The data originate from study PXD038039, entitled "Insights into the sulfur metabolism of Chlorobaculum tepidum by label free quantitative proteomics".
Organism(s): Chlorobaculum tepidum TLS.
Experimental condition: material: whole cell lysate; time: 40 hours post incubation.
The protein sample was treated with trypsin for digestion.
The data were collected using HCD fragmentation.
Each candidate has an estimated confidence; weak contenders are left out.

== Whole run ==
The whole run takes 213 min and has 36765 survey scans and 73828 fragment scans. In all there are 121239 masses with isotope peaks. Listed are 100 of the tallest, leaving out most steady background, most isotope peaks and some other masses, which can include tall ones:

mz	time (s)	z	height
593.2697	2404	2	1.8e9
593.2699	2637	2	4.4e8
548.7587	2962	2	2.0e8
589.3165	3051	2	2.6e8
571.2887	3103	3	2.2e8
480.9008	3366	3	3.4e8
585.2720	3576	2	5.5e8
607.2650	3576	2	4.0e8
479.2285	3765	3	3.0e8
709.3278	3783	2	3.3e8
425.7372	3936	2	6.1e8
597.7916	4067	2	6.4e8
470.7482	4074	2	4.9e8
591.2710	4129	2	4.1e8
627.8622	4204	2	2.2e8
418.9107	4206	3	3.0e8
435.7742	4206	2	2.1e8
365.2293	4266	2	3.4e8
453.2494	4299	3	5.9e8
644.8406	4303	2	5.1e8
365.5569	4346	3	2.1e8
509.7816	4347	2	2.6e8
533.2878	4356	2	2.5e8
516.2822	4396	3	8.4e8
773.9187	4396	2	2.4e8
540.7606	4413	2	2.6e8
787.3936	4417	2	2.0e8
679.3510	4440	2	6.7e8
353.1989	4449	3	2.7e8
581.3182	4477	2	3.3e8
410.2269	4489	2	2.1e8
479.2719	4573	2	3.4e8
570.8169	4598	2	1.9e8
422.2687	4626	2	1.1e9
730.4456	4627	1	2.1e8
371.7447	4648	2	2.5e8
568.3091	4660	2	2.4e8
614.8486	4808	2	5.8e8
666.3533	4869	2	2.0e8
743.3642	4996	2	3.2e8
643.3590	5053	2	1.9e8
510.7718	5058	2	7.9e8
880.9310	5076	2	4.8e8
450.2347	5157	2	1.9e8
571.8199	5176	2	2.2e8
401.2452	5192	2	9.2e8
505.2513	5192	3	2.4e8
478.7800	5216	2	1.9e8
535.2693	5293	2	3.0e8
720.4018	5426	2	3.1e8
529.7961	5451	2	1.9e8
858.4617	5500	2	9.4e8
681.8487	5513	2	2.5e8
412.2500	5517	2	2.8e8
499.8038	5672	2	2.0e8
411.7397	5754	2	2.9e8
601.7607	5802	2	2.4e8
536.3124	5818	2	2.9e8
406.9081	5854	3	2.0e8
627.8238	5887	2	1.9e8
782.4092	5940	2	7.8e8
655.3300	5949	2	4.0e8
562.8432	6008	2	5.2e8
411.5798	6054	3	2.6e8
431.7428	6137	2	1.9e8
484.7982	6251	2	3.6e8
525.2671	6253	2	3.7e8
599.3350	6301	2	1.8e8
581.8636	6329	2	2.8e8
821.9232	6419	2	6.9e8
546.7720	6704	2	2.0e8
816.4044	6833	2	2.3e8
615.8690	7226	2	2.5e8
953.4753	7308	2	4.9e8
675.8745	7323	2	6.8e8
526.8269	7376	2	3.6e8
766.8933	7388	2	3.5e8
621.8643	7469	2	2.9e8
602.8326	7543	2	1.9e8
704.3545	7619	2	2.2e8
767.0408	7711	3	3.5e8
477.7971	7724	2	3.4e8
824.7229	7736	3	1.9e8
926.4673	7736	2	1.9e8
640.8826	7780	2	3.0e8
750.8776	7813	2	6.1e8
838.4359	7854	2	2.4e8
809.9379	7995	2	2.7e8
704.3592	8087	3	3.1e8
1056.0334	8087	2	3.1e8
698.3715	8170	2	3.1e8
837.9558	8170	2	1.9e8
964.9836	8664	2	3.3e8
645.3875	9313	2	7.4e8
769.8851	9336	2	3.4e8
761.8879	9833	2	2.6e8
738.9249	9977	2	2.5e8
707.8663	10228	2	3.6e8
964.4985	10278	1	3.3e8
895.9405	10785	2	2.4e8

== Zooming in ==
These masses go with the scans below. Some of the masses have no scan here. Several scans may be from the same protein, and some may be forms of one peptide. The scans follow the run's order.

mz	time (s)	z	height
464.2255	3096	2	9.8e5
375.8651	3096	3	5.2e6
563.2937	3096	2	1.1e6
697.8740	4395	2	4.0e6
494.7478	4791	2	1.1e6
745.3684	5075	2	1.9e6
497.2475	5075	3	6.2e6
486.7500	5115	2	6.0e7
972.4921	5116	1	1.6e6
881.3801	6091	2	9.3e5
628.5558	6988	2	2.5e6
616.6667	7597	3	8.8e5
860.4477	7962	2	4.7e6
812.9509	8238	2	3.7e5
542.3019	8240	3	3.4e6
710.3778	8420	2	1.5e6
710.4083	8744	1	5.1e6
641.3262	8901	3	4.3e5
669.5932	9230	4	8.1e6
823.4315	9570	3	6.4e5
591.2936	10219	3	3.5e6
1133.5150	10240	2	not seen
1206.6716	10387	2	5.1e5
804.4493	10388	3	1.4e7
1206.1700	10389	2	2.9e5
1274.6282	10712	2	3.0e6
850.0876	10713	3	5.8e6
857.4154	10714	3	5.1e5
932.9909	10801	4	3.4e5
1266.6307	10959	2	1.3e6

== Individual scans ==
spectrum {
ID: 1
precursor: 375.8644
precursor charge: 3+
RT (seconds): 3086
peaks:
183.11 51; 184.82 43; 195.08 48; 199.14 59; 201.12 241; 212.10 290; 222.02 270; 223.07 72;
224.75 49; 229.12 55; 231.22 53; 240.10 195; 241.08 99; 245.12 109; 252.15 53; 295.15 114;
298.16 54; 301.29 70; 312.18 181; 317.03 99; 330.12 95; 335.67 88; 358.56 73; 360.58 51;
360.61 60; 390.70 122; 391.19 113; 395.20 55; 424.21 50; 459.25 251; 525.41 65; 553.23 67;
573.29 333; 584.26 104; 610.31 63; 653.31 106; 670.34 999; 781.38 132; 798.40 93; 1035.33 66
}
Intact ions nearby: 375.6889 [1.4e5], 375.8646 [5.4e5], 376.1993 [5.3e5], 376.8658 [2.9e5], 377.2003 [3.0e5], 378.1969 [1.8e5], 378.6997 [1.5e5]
Putative peptide: VVEQPNFHR (99%)
Source protein: Light-independent protochlorophyllide reductase subunit N (bchN, Q9F716)
Annotation: 199.14 b2, 201.12 internal VE-CO, 212.10 internal PN, 229.12 internal VE, 295.15 y2-NH3, 312.18 y2, 335.67 y5(2+), 391.19 y6-NH3(2+), 459.25 y3, 573.29 y4, 653.31 y5-NH3, 670.34 y5, 781.38 y6-NH3, 798.40 y6

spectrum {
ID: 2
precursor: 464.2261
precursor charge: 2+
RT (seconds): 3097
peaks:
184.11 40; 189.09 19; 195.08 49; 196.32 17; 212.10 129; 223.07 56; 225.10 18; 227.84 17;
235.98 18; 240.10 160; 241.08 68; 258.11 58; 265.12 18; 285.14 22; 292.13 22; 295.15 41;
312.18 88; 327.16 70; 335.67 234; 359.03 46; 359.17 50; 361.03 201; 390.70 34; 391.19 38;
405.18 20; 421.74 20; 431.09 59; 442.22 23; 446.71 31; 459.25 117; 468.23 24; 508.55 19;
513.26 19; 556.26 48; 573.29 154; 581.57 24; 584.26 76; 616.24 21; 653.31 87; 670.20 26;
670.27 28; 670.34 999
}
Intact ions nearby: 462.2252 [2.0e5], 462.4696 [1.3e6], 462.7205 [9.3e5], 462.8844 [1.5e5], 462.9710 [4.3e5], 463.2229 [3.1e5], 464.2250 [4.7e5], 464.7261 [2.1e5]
Relative to scan 1, this peptide measures about 198.13 Da lighter. The two peak together, so the shorter may have broken off the longer in the ion source. The peaks in common include that scan's y2, y3, y4, y5 and y5(2+).
Putative peptide: EQPNFHR (98%)
Source protein: Light-independent protochlorophyllide reductase subunit N (bchN, Q9F716)
Annotation: 184.11 internal PN-CO, 212.10 internal PN, 240.10 b2-H2O, 241.08 b2-NH3, 258.11 b2, 285.14 internal FH, 295.15 y2-NH3, 312.18 y2, 335.67 y5(2+), 359.17 internal PNF, 391.19 y6-NH3(2+), 442.22 y3-NH3, 459.25 y3, 556.26 y4-NH3, 573.29 y4, 653.31 y5-NH3, 670.34 y5

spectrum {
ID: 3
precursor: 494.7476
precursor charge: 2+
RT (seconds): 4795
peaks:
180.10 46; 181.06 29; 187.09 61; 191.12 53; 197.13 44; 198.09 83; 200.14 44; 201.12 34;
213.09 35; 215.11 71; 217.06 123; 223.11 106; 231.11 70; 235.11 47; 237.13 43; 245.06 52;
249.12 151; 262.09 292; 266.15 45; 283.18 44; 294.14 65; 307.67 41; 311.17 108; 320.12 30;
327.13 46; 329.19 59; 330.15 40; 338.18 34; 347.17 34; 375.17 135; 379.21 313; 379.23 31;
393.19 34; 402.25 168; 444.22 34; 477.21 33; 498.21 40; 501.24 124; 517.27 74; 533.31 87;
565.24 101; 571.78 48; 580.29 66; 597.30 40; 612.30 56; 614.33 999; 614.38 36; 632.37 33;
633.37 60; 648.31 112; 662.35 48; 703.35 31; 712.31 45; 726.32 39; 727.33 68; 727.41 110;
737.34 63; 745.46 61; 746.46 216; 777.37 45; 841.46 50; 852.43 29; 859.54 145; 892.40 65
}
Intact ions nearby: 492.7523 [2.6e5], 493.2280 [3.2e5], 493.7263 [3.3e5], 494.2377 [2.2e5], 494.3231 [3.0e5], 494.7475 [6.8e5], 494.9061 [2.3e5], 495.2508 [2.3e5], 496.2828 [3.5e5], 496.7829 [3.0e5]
Putative peptide: M[+15.9949]NIPDNLR (99%)
Source protein: Glycine cleavage system H protein (gcvH, Q8KC04)
Annotation: 198.09 b2-CH4SO, 245.06 b2-NH3, 262.09 b2, 307.67 y5(2+), 311.17 b3-CH4SO, 327.13 internal PDN, 347.17 a3, 375.17 b3, 402.25 y3, 517.27 y4, 597.30 y5-NH3, 614.33 y5, 727.41 y6, 841.46 y7

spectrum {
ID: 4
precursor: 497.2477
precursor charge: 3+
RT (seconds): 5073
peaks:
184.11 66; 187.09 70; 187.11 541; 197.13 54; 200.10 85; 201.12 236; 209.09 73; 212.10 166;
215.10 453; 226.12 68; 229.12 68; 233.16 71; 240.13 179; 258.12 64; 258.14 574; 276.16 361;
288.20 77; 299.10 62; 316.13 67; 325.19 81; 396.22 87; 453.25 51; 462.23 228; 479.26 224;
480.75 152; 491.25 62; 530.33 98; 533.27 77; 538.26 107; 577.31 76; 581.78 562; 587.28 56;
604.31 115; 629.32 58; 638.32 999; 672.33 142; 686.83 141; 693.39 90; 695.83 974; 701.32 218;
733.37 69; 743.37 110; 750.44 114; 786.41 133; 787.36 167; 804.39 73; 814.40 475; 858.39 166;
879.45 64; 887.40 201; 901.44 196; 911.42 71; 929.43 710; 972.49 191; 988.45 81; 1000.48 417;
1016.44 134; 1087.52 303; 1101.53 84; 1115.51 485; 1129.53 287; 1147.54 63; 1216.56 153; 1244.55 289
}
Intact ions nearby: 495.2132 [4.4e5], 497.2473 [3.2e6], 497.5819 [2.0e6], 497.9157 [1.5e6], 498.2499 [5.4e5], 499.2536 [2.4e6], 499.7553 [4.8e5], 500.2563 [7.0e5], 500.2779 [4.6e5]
Putative peptide: VDLSDRAEAAWEK (99%)
Source protein: Light-independent protochlorophyllide reductase subunit N (bchN, Q9F716)
Annotation: 187.11 a2, 201.12 internal LS, 215.10 b2, 229.12 internal DL, 258.12 internal AW, 258.14 y2-H2O, 276.16 y2, 316.13 internal WE, 462.23 y3, 480.75 y8(2+), 533.27 y4, 538.26 y9(2+), 581.78 y10(2+), 604.31 y5, 629.32 y11-H2O(2+), 638.32 y11(2+), 686.83 y12-H2O(2+), 695.83 y12(2+), 787.36 y7-NH3, 804.39 y7

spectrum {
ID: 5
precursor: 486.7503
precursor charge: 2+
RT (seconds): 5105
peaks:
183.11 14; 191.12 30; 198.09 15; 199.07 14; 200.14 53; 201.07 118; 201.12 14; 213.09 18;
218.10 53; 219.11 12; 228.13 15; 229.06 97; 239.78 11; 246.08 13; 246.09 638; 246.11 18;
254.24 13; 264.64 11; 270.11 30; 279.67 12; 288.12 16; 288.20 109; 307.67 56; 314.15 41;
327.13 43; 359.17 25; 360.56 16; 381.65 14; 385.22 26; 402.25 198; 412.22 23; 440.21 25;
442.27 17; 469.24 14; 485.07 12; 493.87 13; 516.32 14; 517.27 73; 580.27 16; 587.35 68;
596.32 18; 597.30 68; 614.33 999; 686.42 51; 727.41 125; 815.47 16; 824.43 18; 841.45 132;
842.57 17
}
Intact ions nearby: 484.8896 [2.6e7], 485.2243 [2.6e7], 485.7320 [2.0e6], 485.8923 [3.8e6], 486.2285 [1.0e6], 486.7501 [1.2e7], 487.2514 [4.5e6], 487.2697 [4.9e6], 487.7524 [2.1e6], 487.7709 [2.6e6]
Against scan 3, this peptide measures about 15.99 Da lighter. The peaks in common include that scan's y3, y4, y5, y5(2+), y6 and y7. Moved by the same mass: scan 3's b2 to 246.09, b3 to 359.17.
Putative peptide: MNIPDNLR (99%)
Source protein: Glycine cleavage system H protein (gcvH, Q8KC04)
Annotation: 200.14 internal NI-CO, 213.09 internal PD, 218.10 a2, 228.13 internal NI, 229.06 b2-NH3, 246.09 b2, 288.20 y2, 307.67 y5(2+), 327.13 internal PDN, 359.17 b3, 385.22 y3-NH3, 402.25 y3, 440.21 internal NIPD, 517.27 y4, 596.32 y5-H2O, 597.30 y5-NH3, 614.33 y5, 727.41 y6, 824.43 y7-NH3, 841.45 y7
Looks chimeric with: ASEVALDLR, 2+, precursor 487.27. Ions: 288.12 b3, 516.32 y4, 587.35 y5, 686.42 y6, 815.47 y7

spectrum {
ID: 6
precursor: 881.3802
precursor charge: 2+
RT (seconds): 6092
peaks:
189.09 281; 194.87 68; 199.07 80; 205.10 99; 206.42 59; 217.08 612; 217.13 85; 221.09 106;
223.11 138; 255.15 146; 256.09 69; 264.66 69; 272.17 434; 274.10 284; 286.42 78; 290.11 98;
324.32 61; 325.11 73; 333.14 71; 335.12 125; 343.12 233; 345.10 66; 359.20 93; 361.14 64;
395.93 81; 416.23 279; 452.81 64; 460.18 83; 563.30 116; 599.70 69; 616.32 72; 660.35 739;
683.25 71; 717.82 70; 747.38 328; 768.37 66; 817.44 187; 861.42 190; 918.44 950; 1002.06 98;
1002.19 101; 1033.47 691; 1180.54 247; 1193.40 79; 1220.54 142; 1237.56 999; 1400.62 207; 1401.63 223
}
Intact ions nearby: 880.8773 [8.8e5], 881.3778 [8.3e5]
Putative peptide: SEGSYGFN[+0.9840]GNSPFGSPR with an M+1 precursor (90%)
Source protein: DUF985 domain-containing protein (CT0370, Q8KFF7)
Annotation: 189.09 a2, 199.07 b2-H2O, 205.10 internal GF, 217.08 b2, 221.09 internal YG, 255.15 y2-NH3, 256.09 b3-H2O, 272.17 y2, 274.10 b3, 333.14 a4, 343.12 b4-H2O, 359.20 y3, 361.14 b4, 416.23 y4, 563.30 y5, 660.35 y6, 747.38 y7, 861.42 y8, 918.44 y9, 1033.47 y10, 1180.54 y11, 1237.56 y12, 1400.62 y13, 1401.63 y13+i

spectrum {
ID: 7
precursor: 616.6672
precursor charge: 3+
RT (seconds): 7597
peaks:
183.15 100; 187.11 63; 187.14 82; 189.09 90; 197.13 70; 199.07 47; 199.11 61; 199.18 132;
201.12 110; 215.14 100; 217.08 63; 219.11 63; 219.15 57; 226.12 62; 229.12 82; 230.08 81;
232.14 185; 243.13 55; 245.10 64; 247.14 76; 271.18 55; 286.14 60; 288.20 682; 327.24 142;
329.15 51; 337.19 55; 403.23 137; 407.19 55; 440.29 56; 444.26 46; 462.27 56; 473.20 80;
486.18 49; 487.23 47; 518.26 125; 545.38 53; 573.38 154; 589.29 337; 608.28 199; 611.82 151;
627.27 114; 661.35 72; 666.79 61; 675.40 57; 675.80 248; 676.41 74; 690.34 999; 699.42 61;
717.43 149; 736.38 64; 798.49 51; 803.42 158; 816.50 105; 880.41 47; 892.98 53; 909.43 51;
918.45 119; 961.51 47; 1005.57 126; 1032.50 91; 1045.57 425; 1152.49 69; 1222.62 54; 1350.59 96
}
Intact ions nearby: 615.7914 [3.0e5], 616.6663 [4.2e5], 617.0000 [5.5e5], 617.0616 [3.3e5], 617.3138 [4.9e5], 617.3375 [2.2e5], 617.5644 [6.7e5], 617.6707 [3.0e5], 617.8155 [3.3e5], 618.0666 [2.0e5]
Putative peptide: KVVFVGSVNDITADDLR (99%)
Source protein: Light-independent protochlorophyllide reductase subunit N (bchN, Q9F716)
Annotation: 187.11 internal SV, 187.14 internal IT-CO, 197.13 internal IT-H2O, 201.12 internal DI-CO, 215.14 internal IT, 219.15 internal VF-CO, 229.12 internal DI, 230.08 internal ND, 247.14 internal VF, 271.18 y2-NH3, 288.20 y2, 327.24 b3, 329.15 internal VND, 403.23 y3, 518.26 y4, 545.38 a5, 573.38 b5, 589.29 y5, 690.34 y6, 699.42 b7-H2O, 717.43 b7, 798.49 b8-H2O, 803.42 y7, 816.50 b8, 918.45 y8, 1032.50 y9, 1045.57 b10

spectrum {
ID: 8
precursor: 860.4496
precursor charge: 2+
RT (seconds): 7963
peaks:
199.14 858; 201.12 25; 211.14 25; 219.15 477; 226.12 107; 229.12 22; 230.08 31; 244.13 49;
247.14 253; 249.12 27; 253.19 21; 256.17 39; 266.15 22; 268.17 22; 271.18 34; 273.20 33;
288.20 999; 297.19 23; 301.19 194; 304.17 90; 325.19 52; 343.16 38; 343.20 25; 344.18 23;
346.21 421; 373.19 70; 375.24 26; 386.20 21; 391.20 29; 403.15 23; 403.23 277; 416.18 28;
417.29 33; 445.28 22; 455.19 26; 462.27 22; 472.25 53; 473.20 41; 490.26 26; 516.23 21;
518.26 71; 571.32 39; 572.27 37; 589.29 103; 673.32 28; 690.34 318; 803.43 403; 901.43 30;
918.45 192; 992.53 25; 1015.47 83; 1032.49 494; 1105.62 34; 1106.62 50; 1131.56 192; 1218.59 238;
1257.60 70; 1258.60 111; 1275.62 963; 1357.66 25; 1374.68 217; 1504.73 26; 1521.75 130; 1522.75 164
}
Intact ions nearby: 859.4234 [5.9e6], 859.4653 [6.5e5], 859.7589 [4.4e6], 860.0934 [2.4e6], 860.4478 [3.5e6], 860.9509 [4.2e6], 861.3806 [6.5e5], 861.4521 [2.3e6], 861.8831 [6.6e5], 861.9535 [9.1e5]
Compared with scan 7, the neutral mass is about 128.10 Da lighter. Shared peaks include that scan's y2, y3, y4, y5, y6, y7, y8 and y9. Shifted by that mass: that scan's b3 to 199.14 (b2 here), b5 to 445.28 (b4 here).
Putative peptide: VVFVGSVNDITADDLR (99%)
Source protein: Light-independent protochlorophyllide reductase subunit N (bchN, Q9F716)
Annotation: 199.14 b2, 201.12 internal DI-CO, 219.15 internal VF-CO, 226.12 internal VGS-H2O, 229.12 internal DI, 230.08 internal ND, 244.13 internal VGS, 247.14 internal VF, 271.18 y2-NH3, 288.20 y2, 304.17 internal FVG, 343.16 internal NDI, 343.20 internal VGSV, 346.21 b3, 386.20 y3-NH3, 391.20 internal FVGS, 403.15 internal TADD, 403.23 y3, 416.18 internal SVND, 417.29 a4, 445.28 b4, 518.26 y4, 571.32 b6-H2O, 572.27 y5-NH3, 589.29 y5, 673.32 y6-NH3, 690.34 y6, 803.43 y7, 901.43 y8-NH3, 918.45 y8, 1015.47 y9-NH3, 1032.49 y9, 1131.56 y10, 1218.59 y11, 1257.60 y12-H2O, 1258.60 y12-NH3, 1275.62 y12, 1357.66 y13-NH3, 1374.68 y13, 1504.73 y14-NH3, 1521.75 y14, 1522.75 y14+i

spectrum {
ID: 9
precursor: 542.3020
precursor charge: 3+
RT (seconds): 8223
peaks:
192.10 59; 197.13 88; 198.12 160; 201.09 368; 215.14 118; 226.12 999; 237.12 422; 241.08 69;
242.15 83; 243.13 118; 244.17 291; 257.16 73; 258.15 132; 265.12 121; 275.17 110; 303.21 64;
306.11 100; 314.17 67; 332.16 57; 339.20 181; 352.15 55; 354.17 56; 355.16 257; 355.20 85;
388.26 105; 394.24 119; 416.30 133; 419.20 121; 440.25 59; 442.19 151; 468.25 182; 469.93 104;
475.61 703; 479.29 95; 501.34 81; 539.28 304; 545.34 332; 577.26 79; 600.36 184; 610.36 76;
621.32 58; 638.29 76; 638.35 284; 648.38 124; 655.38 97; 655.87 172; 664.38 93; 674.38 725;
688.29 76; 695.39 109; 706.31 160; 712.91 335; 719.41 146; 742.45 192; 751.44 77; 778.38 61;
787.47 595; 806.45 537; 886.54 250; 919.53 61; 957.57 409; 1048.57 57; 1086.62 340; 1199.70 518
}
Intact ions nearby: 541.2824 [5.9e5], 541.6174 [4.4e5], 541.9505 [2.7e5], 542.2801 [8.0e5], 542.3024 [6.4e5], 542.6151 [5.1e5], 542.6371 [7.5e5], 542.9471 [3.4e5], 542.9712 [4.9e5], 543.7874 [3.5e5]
Putative peptide: AEPQLEAVIEEIKR (99%)
Source protein: Light-independent protochlorophyllide reductase subunit N (bchN, Q9F716)
Annotation: 198.12 internal PQ-CO, 201.09 b2, 215.14 internal LE-CO, 226.12 internal PQ, 242.15 internal QL, 243.13 internal LE, 303.21 y2, 314.17 internal LEA, 339.20 internal PQL, 355.16 internal EPQ, 394.24 y6(2+), 416.30 y3, 468.25 internal EPQL, 475.61 y12(3+), 479.29 y8(2+), 539.28 b5, 545.34 y4, 600.36 y10(2+), 638.35 internal PQLEAV, 655.38 y11-H2O(2+), 655.87 y11-NH3(2+), 664.38 y11(2+), 674.38 y5, 712.91 y12(2+), 787.47 y6, 886.54 y7, 957.57 y8, 1086.62 y9, 1199.70 y10
Looks chimeric with: TYSPQEISAM[+15.9949]ILQK, 3+, precursor 542.28. Ions: 265.12 b2, 275.17 y2, 352.15 b3, 388.26 y3, 501.34 y4, 577.26 b5, 648.38 y5, 706.31 b6, 719.41 y6, 806.45 y7, 919.53 y8, 1048.57 y9

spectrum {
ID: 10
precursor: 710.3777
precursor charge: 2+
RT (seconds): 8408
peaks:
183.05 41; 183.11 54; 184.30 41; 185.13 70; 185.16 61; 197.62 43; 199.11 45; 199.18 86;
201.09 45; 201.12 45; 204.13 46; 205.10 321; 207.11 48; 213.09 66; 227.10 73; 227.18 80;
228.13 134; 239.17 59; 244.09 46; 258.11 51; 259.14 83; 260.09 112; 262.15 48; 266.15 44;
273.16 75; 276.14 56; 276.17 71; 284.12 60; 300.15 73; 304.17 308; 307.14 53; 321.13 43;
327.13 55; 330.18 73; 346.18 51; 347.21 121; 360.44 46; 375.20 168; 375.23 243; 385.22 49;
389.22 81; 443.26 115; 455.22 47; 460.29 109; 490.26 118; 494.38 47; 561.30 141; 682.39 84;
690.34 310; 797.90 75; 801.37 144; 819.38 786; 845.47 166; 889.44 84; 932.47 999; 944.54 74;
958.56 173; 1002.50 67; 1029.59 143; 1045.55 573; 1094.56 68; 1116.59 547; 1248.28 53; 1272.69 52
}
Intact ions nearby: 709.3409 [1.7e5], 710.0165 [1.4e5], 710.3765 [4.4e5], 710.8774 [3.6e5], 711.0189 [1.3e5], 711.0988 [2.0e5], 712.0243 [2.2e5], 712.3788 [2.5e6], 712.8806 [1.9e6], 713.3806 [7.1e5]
Putative peptide: FGVALIEEADLSR (99%)
Source protein: Light-independent protochlorophyllide reductase subunit N (bchN, Q9F716)
Annotation: 183.11 internal LS-H2O, 185.13 internal AL, 199.18 internal LI-CO, 201.09 internal EA, 201.12 internal LS, 205.10 b2, 227.18 internal LI, 228.13 internal GVA, 262.15 y2, 276.17 a3, 300.15 internal ADL, 304.17 b3, 347.21 a4, 375.20 b4, 375.23 y3, 490.26 y4, 561.30 y5, 690.34 y6, 801.37 y7-H2O, 819.38 y7, 932.47 y8, 1045.55 y9, 1116.59 y10, 1272.69 y12

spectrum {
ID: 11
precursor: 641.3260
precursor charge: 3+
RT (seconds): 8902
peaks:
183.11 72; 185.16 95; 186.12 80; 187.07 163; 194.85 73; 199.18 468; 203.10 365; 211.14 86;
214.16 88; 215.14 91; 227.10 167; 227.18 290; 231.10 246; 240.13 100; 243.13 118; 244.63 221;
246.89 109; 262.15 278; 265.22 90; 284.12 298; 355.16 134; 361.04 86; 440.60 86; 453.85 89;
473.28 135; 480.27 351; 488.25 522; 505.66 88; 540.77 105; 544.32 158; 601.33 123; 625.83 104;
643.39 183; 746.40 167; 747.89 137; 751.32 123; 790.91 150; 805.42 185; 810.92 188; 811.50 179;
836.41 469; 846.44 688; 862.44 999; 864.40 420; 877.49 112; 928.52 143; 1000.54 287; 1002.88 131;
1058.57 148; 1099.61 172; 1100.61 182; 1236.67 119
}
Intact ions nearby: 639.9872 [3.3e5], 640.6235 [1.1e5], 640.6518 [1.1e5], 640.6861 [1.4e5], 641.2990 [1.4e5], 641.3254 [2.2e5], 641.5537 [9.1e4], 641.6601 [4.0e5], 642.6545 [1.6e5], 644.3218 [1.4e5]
Putative peptide: not identified

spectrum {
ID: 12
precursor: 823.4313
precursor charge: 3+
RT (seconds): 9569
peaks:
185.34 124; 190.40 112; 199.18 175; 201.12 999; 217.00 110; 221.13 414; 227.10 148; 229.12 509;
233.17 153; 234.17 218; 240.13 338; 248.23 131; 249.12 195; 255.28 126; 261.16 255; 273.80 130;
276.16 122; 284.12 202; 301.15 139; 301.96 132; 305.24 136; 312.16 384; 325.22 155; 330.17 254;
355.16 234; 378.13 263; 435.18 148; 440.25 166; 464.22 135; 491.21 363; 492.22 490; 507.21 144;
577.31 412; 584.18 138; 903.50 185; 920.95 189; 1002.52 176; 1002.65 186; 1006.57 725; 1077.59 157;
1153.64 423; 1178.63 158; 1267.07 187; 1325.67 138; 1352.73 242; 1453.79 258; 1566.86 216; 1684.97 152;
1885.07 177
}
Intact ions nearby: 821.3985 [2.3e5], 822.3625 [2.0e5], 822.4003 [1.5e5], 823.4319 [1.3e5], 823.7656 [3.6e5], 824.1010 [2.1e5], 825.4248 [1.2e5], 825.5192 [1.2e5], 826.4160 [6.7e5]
Putative peptide: DLTFADPAALTAQFPAHAQIIEK (90%)
Source protein: DUF985 domain-containing protein (CT0370, Q8KFF7)
Annotation: 201.12 a2, 229.12 b2, 240.13 internal PAA, 276.16 y2, 284.12 internal ADP, 301.15 internal TAQ, 312.16 b3-H2O, 330.17 b3, 355.16 internal ADPA, 435.18 internal TFAD, 903.50 y17(2+), 1006.57 y9, 1153.64 y10, 1352.73 y12, 1453.79 y13, 1566.86 y14

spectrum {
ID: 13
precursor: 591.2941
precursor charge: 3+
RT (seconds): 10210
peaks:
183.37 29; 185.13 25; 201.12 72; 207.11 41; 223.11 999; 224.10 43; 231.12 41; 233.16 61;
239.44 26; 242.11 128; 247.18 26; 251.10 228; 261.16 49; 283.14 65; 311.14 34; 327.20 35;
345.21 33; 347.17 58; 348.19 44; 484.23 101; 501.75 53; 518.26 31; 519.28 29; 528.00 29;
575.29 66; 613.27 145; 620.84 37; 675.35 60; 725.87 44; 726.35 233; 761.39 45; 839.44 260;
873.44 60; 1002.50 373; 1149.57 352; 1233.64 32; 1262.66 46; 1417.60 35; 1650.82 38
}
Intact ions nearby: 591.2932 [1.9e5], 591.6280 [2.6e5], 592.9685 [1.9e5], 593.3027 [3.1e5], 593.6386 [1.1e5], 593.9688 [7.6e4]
Putative peptide: SYATSIFYLLEHGDR (99%)
Source protein: DUF985 domain-containing protein (CT0370, Q8KFF7)
Annotation: 201.12 internal SI, 223.11 a2, 233.16 internal IF-CO, 251.10 b2, 261.16 internal IF, 283.14 internal FY-CO, 311.14 internal FY, 347.17 y3, 348.19 internal SIF, 484.23 y4, 501.75 y8(2+), 519.28 internal YLLE, 575.29 y9(2+), 613.27 y5, 675.35 y11(2+), 725.87 y12(2+), 726.35 y6, 761.39 y13(2+), 839.44 y7, 1002.50 y8, 1149.57 y9, 1262.66 y10

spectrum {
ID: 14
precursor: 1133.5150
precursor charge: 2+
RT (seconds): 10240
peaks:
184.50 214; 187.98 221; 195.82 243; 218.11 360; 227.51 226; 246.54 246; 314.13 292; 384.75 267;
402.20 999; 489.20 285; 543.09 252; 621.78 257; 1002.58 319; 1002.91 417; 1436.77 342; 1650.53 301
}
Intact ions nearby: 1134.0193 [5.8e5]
Putative peptide: ESLPEFDESVWLEGVM[+15.9949]PSAQ (60%)
Source protein: Light-independent protochlorophyllide reductase subunit N (bchN, Q9F716), if the peptide is right
Annotation: 218.11 y2, 402.20 y4, 489.20 internal PEFD

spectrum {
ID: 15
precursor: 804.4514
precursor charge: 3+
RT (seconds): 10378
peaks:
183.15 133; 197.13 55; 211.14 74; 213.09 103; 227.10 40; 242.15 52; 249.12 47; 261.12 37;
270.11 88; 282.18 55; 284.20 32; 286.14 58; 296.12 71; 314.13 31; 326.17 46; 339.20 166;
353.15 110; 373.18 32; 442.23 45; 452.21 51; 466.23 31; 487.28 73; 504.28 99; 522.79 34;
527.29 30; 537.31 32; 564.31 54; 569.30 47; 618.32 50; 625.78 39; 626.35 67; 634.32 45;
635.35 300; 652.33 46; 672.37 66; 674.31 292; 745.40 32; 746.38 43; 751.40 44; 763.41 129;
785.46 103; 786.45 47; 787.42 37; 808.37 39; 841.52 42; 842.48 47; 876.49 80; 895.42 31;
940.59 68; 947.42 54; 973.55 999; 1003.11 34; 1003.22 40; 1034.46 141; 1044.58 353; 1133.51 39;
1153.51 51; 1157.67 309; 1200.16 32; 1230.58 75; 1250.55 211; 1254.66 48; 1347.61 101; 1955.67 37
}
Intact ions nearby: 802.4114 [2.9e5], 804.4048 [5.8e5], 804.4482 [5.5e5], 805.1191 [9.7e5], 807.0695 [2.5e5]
Putative peptide: FDKLPAIGPDTVLAPIQPYLSR (90%)
Source protein: Light-independent protochlorophyllide reductase subunit N (bchN, Q9F716)
Annotation: 183.15 internal LP-CO, 211.14 internal LP, 213.09 internal PD, 242.15 internal IQ, 261.12 internal PY, 270.11 internal GPD, 282.18 internal LPA, 284.20 internal VLA, 296.12 internal PDT-H2O, 314.13 internal PDT, 339.20 internal PIQ, 373.18 b3-H2O, 487.28 y8(2+), 504.28 b4, 522.79 y9(2+), 569.30 b11-H2O(2+), 618.32 y5-NH3, 635.35 y5, 672.37 b6, 745.40 y6-H2O, 746.38 y6-NH3, 763.41 y6, 785.46 b7, 842.48 b8, 876.49 y7, 973.55 y8, 1044.58 y9, 1157.67 y10, 1254.66 b12
Looks chimeric with: EFTPVSSFFDEFR, 2+, precursor 804.37. Ions: 895.42 b8, 947.42 y7, 1034.46 y8, 1230.58 y10

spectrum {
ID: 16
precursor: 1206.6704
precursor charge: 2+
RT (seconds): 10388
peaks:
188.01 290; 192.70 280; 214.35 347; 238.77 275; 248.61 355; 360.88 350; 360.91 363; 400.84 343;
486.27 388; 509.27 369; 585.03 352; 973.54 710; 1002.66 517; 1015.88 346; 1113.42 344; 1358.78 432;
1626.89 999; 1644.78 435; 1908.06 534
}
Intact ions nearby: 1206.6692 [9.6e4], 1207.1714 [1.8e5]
Putative peptide: FDKLPAIGPDTVLAPIQPYLSR with an M+1 precursor (60%)
Source protein: Light-independent protochlorophyllide reductase subunit N (bchN, Q9F716), if the peptide is right
Annotation: 486.27 b4-H2O, 973.54 y8, 1626.89 y15, 1908.06 y18

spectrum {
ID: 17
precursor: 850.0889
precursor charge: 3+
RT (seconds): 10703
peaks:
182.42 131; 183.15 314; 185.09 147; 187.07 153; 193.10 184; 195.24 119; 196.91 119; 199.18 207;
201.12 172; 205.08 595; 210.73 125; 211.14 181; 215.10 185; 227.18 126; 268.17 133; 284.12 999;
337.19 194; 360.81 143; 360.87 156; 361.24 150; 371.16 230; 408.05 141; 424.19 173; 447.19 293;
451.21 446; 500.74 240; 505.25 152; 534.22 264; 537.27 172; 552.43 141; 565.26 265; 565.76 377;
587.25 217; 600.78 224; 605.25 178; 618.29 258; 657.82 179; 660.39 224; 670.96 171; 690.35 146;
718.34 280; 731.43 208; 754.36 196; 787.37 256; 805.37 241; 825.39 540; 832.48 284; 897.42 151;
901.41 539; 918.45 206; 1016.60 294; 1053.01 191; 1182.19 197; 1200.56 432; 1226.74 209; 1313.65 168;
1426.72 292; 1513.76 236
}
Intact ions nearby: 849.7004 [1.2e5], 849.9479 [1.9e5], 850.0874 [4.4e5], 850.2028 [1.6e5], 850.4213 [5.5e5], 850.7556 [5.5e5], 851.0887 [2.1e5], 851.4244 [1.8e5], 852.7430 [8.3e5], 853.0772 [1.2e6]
Putative peptide: M[+15.9949]KLDNPADVEALLSPADYSALIGE (90%)
Source protein: Glycine cleavage system H protein (gcvH, Q8KC04)
Annotation: 187.07 y2-H2O, 205.08 y2, 284.12 internal PAD, 371.16 internal SPAD, 447.19 internal PADY, 451.21 b8(2+), 500.74 b9(2+), 534.22 internal PADYS, 565.26 b10(2+), 600.78 b11(2+), 605.25 internal PADYSA, 618.29 b5, 901.41 b8, 1200.56 b11, 1313.65 b12, 1426.72 b13, 1513.76 b14

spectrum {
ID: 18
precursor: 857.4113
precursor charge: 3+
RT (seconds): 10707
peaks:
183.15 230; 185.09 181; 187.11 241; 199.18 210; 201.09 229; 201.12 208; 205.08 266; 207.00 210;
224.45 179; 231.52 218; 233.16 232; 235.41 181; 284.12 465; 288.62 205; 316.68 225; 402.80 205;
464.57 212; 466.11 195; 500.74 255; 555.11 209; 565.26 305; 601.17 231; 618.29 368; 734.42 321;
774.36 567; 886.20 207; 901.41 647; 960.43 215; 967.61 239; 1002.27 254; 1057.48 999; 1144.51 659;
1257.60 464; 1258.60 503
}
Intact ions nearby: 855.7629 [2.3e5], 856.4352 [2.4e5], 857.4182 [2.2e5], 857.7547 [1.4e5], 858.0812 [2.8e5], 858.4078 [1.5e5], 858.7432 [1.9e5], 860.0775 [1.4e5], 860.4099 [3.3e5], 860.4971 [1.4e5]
Putative peptide: M[+15.9949]KLDNPADVEALLSPADYSALIGE plus a sodium ion in place of a proton (+21.982 Da), site not determined (40%)
Source protein: Glycine cleavage system H protein (gcvH, Q8KC04), if the peptide is right
Annotation: 185.09 internal SP, 201.09 internal EA, 201.12 internal LS, 284.12 internal PAD, 500.74 b9(2+), 565.26 b10(2+), 618.29 b5, 774.36 y7, 901.41 b8, 960.43 y9, 1057.48 y10, 1144.51 y11, 1257.60 y12, 1258.60 y12+i

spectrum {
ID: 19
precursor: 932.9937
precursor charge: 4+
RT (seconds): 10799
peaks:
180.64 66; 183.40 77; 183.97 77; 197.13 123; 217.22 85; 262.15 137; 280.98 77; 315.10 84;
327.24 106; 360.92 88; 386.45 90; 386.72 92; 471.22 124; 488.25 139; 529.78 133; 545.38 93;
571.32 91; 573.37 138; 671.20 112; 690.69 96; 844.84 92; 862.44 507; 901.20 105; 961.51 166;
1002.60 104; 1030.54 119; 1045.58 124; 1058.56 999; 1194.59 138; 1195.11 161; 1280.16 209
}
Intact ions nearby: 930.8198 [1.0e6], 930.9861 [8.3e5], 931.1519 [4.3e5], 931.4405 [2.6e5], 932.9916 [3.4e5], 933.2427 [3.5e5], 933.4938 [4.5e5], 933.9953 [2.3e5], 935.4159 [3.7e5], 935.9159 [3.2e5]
Against scan 7, the neutral mass is about 1880.97 Da heavier. The peaks in common include scan 7's b3, b5 and b10.
Putative peptide: KVVFVGSVNDITADDLRTEAEQLGIPVGGFLPESR (90%)
Source protein: Light-independent protochlorophyllide reductase subunit N (bchN, Q9F716)
Annotation: 197.13 internal PV, 262.15 y2, 327.24 b3, 471.22 y4-NH3, 488.25 y4, 529.78 y10(2+), 545.38 a5, 571.32 b11-NH3(2+), 573.37 b5, 862.44 y8, 961.51 y9, 1030.54 b19(2+), 1045.58 b10, 1058.56 y10, 1194.59 b22(2+)

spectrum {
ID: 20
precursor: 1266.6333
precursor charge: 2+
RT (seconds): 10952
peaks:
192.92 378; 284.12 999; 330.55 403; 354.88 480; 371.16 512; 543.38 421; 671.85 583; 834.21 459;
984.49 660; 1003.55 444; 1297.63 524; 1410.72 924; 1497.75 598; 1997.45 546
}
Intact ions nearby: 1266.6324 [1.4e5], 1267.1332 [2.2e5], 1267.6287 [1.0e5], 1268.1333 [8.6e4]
Compared with scan 17, the neutral mass is about 15.99 Da lighter. Moved by the same mass: scan 17's b12 to 1297.63, b13 to 1410.72, b14 to 1497.75.
Putative peptide: MKLDNPADVEALLSPADYSALIGE (60%)
Source protein: Glycine cleavage system H protein (gcvH, Q8KC04), if the peptide is right
Annotation: 284.12 internal PAD, 371.16 internal SPAD, 984.49 b9, 1297.63 b12, 1410.72 b13, 1497.75 b14

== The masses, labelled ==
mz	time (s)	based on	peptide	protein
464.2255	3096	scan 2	EQPNFHR	bchN
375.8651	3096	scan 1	VVEQPNFHR	bchN
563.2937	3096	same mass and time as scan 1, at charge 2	VVEQPNFHR	bchN
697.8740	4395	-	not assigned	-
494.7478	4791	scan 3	M[+15.9949]NIPDNLR	gcvH
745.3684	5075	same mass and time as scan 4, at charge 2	VDLSDRAEAAWEK	bchN
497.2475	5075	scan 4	VDLSDRAEAAWEK	bchN
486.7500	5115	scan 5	MNIPDNLR	gcvH
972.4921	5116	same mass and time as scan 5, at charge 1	MNIPDNLR	gcvH
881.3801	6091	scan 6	SEGSYGFN[+0.9840]GNSPFGSPR with an M+1 precursor	DUF985 domain-containing protein (Q8KFF7)
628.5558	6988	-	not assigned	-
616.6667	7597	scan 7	KVVFVGSVNDITADDLR	bchN
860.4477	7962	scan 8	VVFVGSVNDITADDLR	bchN
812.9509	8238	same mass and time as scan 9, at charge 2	AEPQLEAVIEEIKR	bchN
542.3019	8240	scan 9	AEPQLEAVIEEIKR	bchN
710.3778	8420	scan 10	FGVALIEEADLSR	bchN
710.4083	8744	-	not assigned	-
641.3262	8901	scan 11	not assigned	-
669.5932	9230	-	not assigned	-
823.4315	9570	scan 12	DLTFADPAALTAQFPAHAQIIEK	DUF985 domain-containing protein (Q8KFF7)
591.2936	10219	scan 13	SYATSIFYLLEHGDR	DUF985 domain-containing protein (Q8KFF7)
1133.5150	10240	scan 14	ESLPEFDESVWLEGVM[+15.9949]PSAQ (uncertain)	bchN, if the peptide is right
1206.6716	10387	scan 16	FDKLPAIGPDTVLAPIQPYLSR with an M+1 precursor (uncertain)	bchN, if the peptide is right
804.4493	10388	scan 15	FDKLPAIGPDTVLAPIQPYLSR	bchN
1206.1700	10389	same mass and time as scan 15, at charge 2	FDKLPAIGPDTVLAPIQPYLSR	bchN
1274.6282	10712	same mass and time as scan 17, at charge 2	M[+15.9949]KLDNPADVEALLSPADYSALIGE	gcvH
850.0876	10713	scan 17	M[+15.9949]KLDNPADVEALLSPADYSALIGE	gcvH
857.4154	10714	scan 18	M[+15.9949]KLDNPADVEALLSPADYSALIGE with a sodium ion in place of a proton (+21.982 Da); the site is not settled (only a guess)	gcvH, if the peptide is right
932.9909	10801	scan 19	KVVFVGSVNDITADDLRTEAEQLGIPVGGFLPESR	bchN
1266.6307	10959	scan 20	MKLDNPADVEALLSPADYSALIGE (uncertain)	gcvH, if the peptide is right

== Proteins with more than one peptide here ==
- Scans 1, 2, 4, 7, 8, 9, 10, 15 and 19: 9 peptides of Light-independent protochlorophyllide reductase subunit N (bchN, Q9F716). These scans cover residues 63-89, 161-217, 257-269 and 330-338 of its 419 residues. Scans 14 and 16 may belong here too.
- Scans 3, 5 and 17: 2 peptides of Glycine cleavage system H protein (gcvH, Q8KC04). These scans cover residues 1-8 and 104-127 of its 127 residues. Scans 18 and 20 may belong here too.
- Scans 6, 12 and 13: 3 peptides of DUF985 domain-containing protein (CT0370, Q8KFF7). These scans cover residues 28-59 and 144-166 of its 168 residues.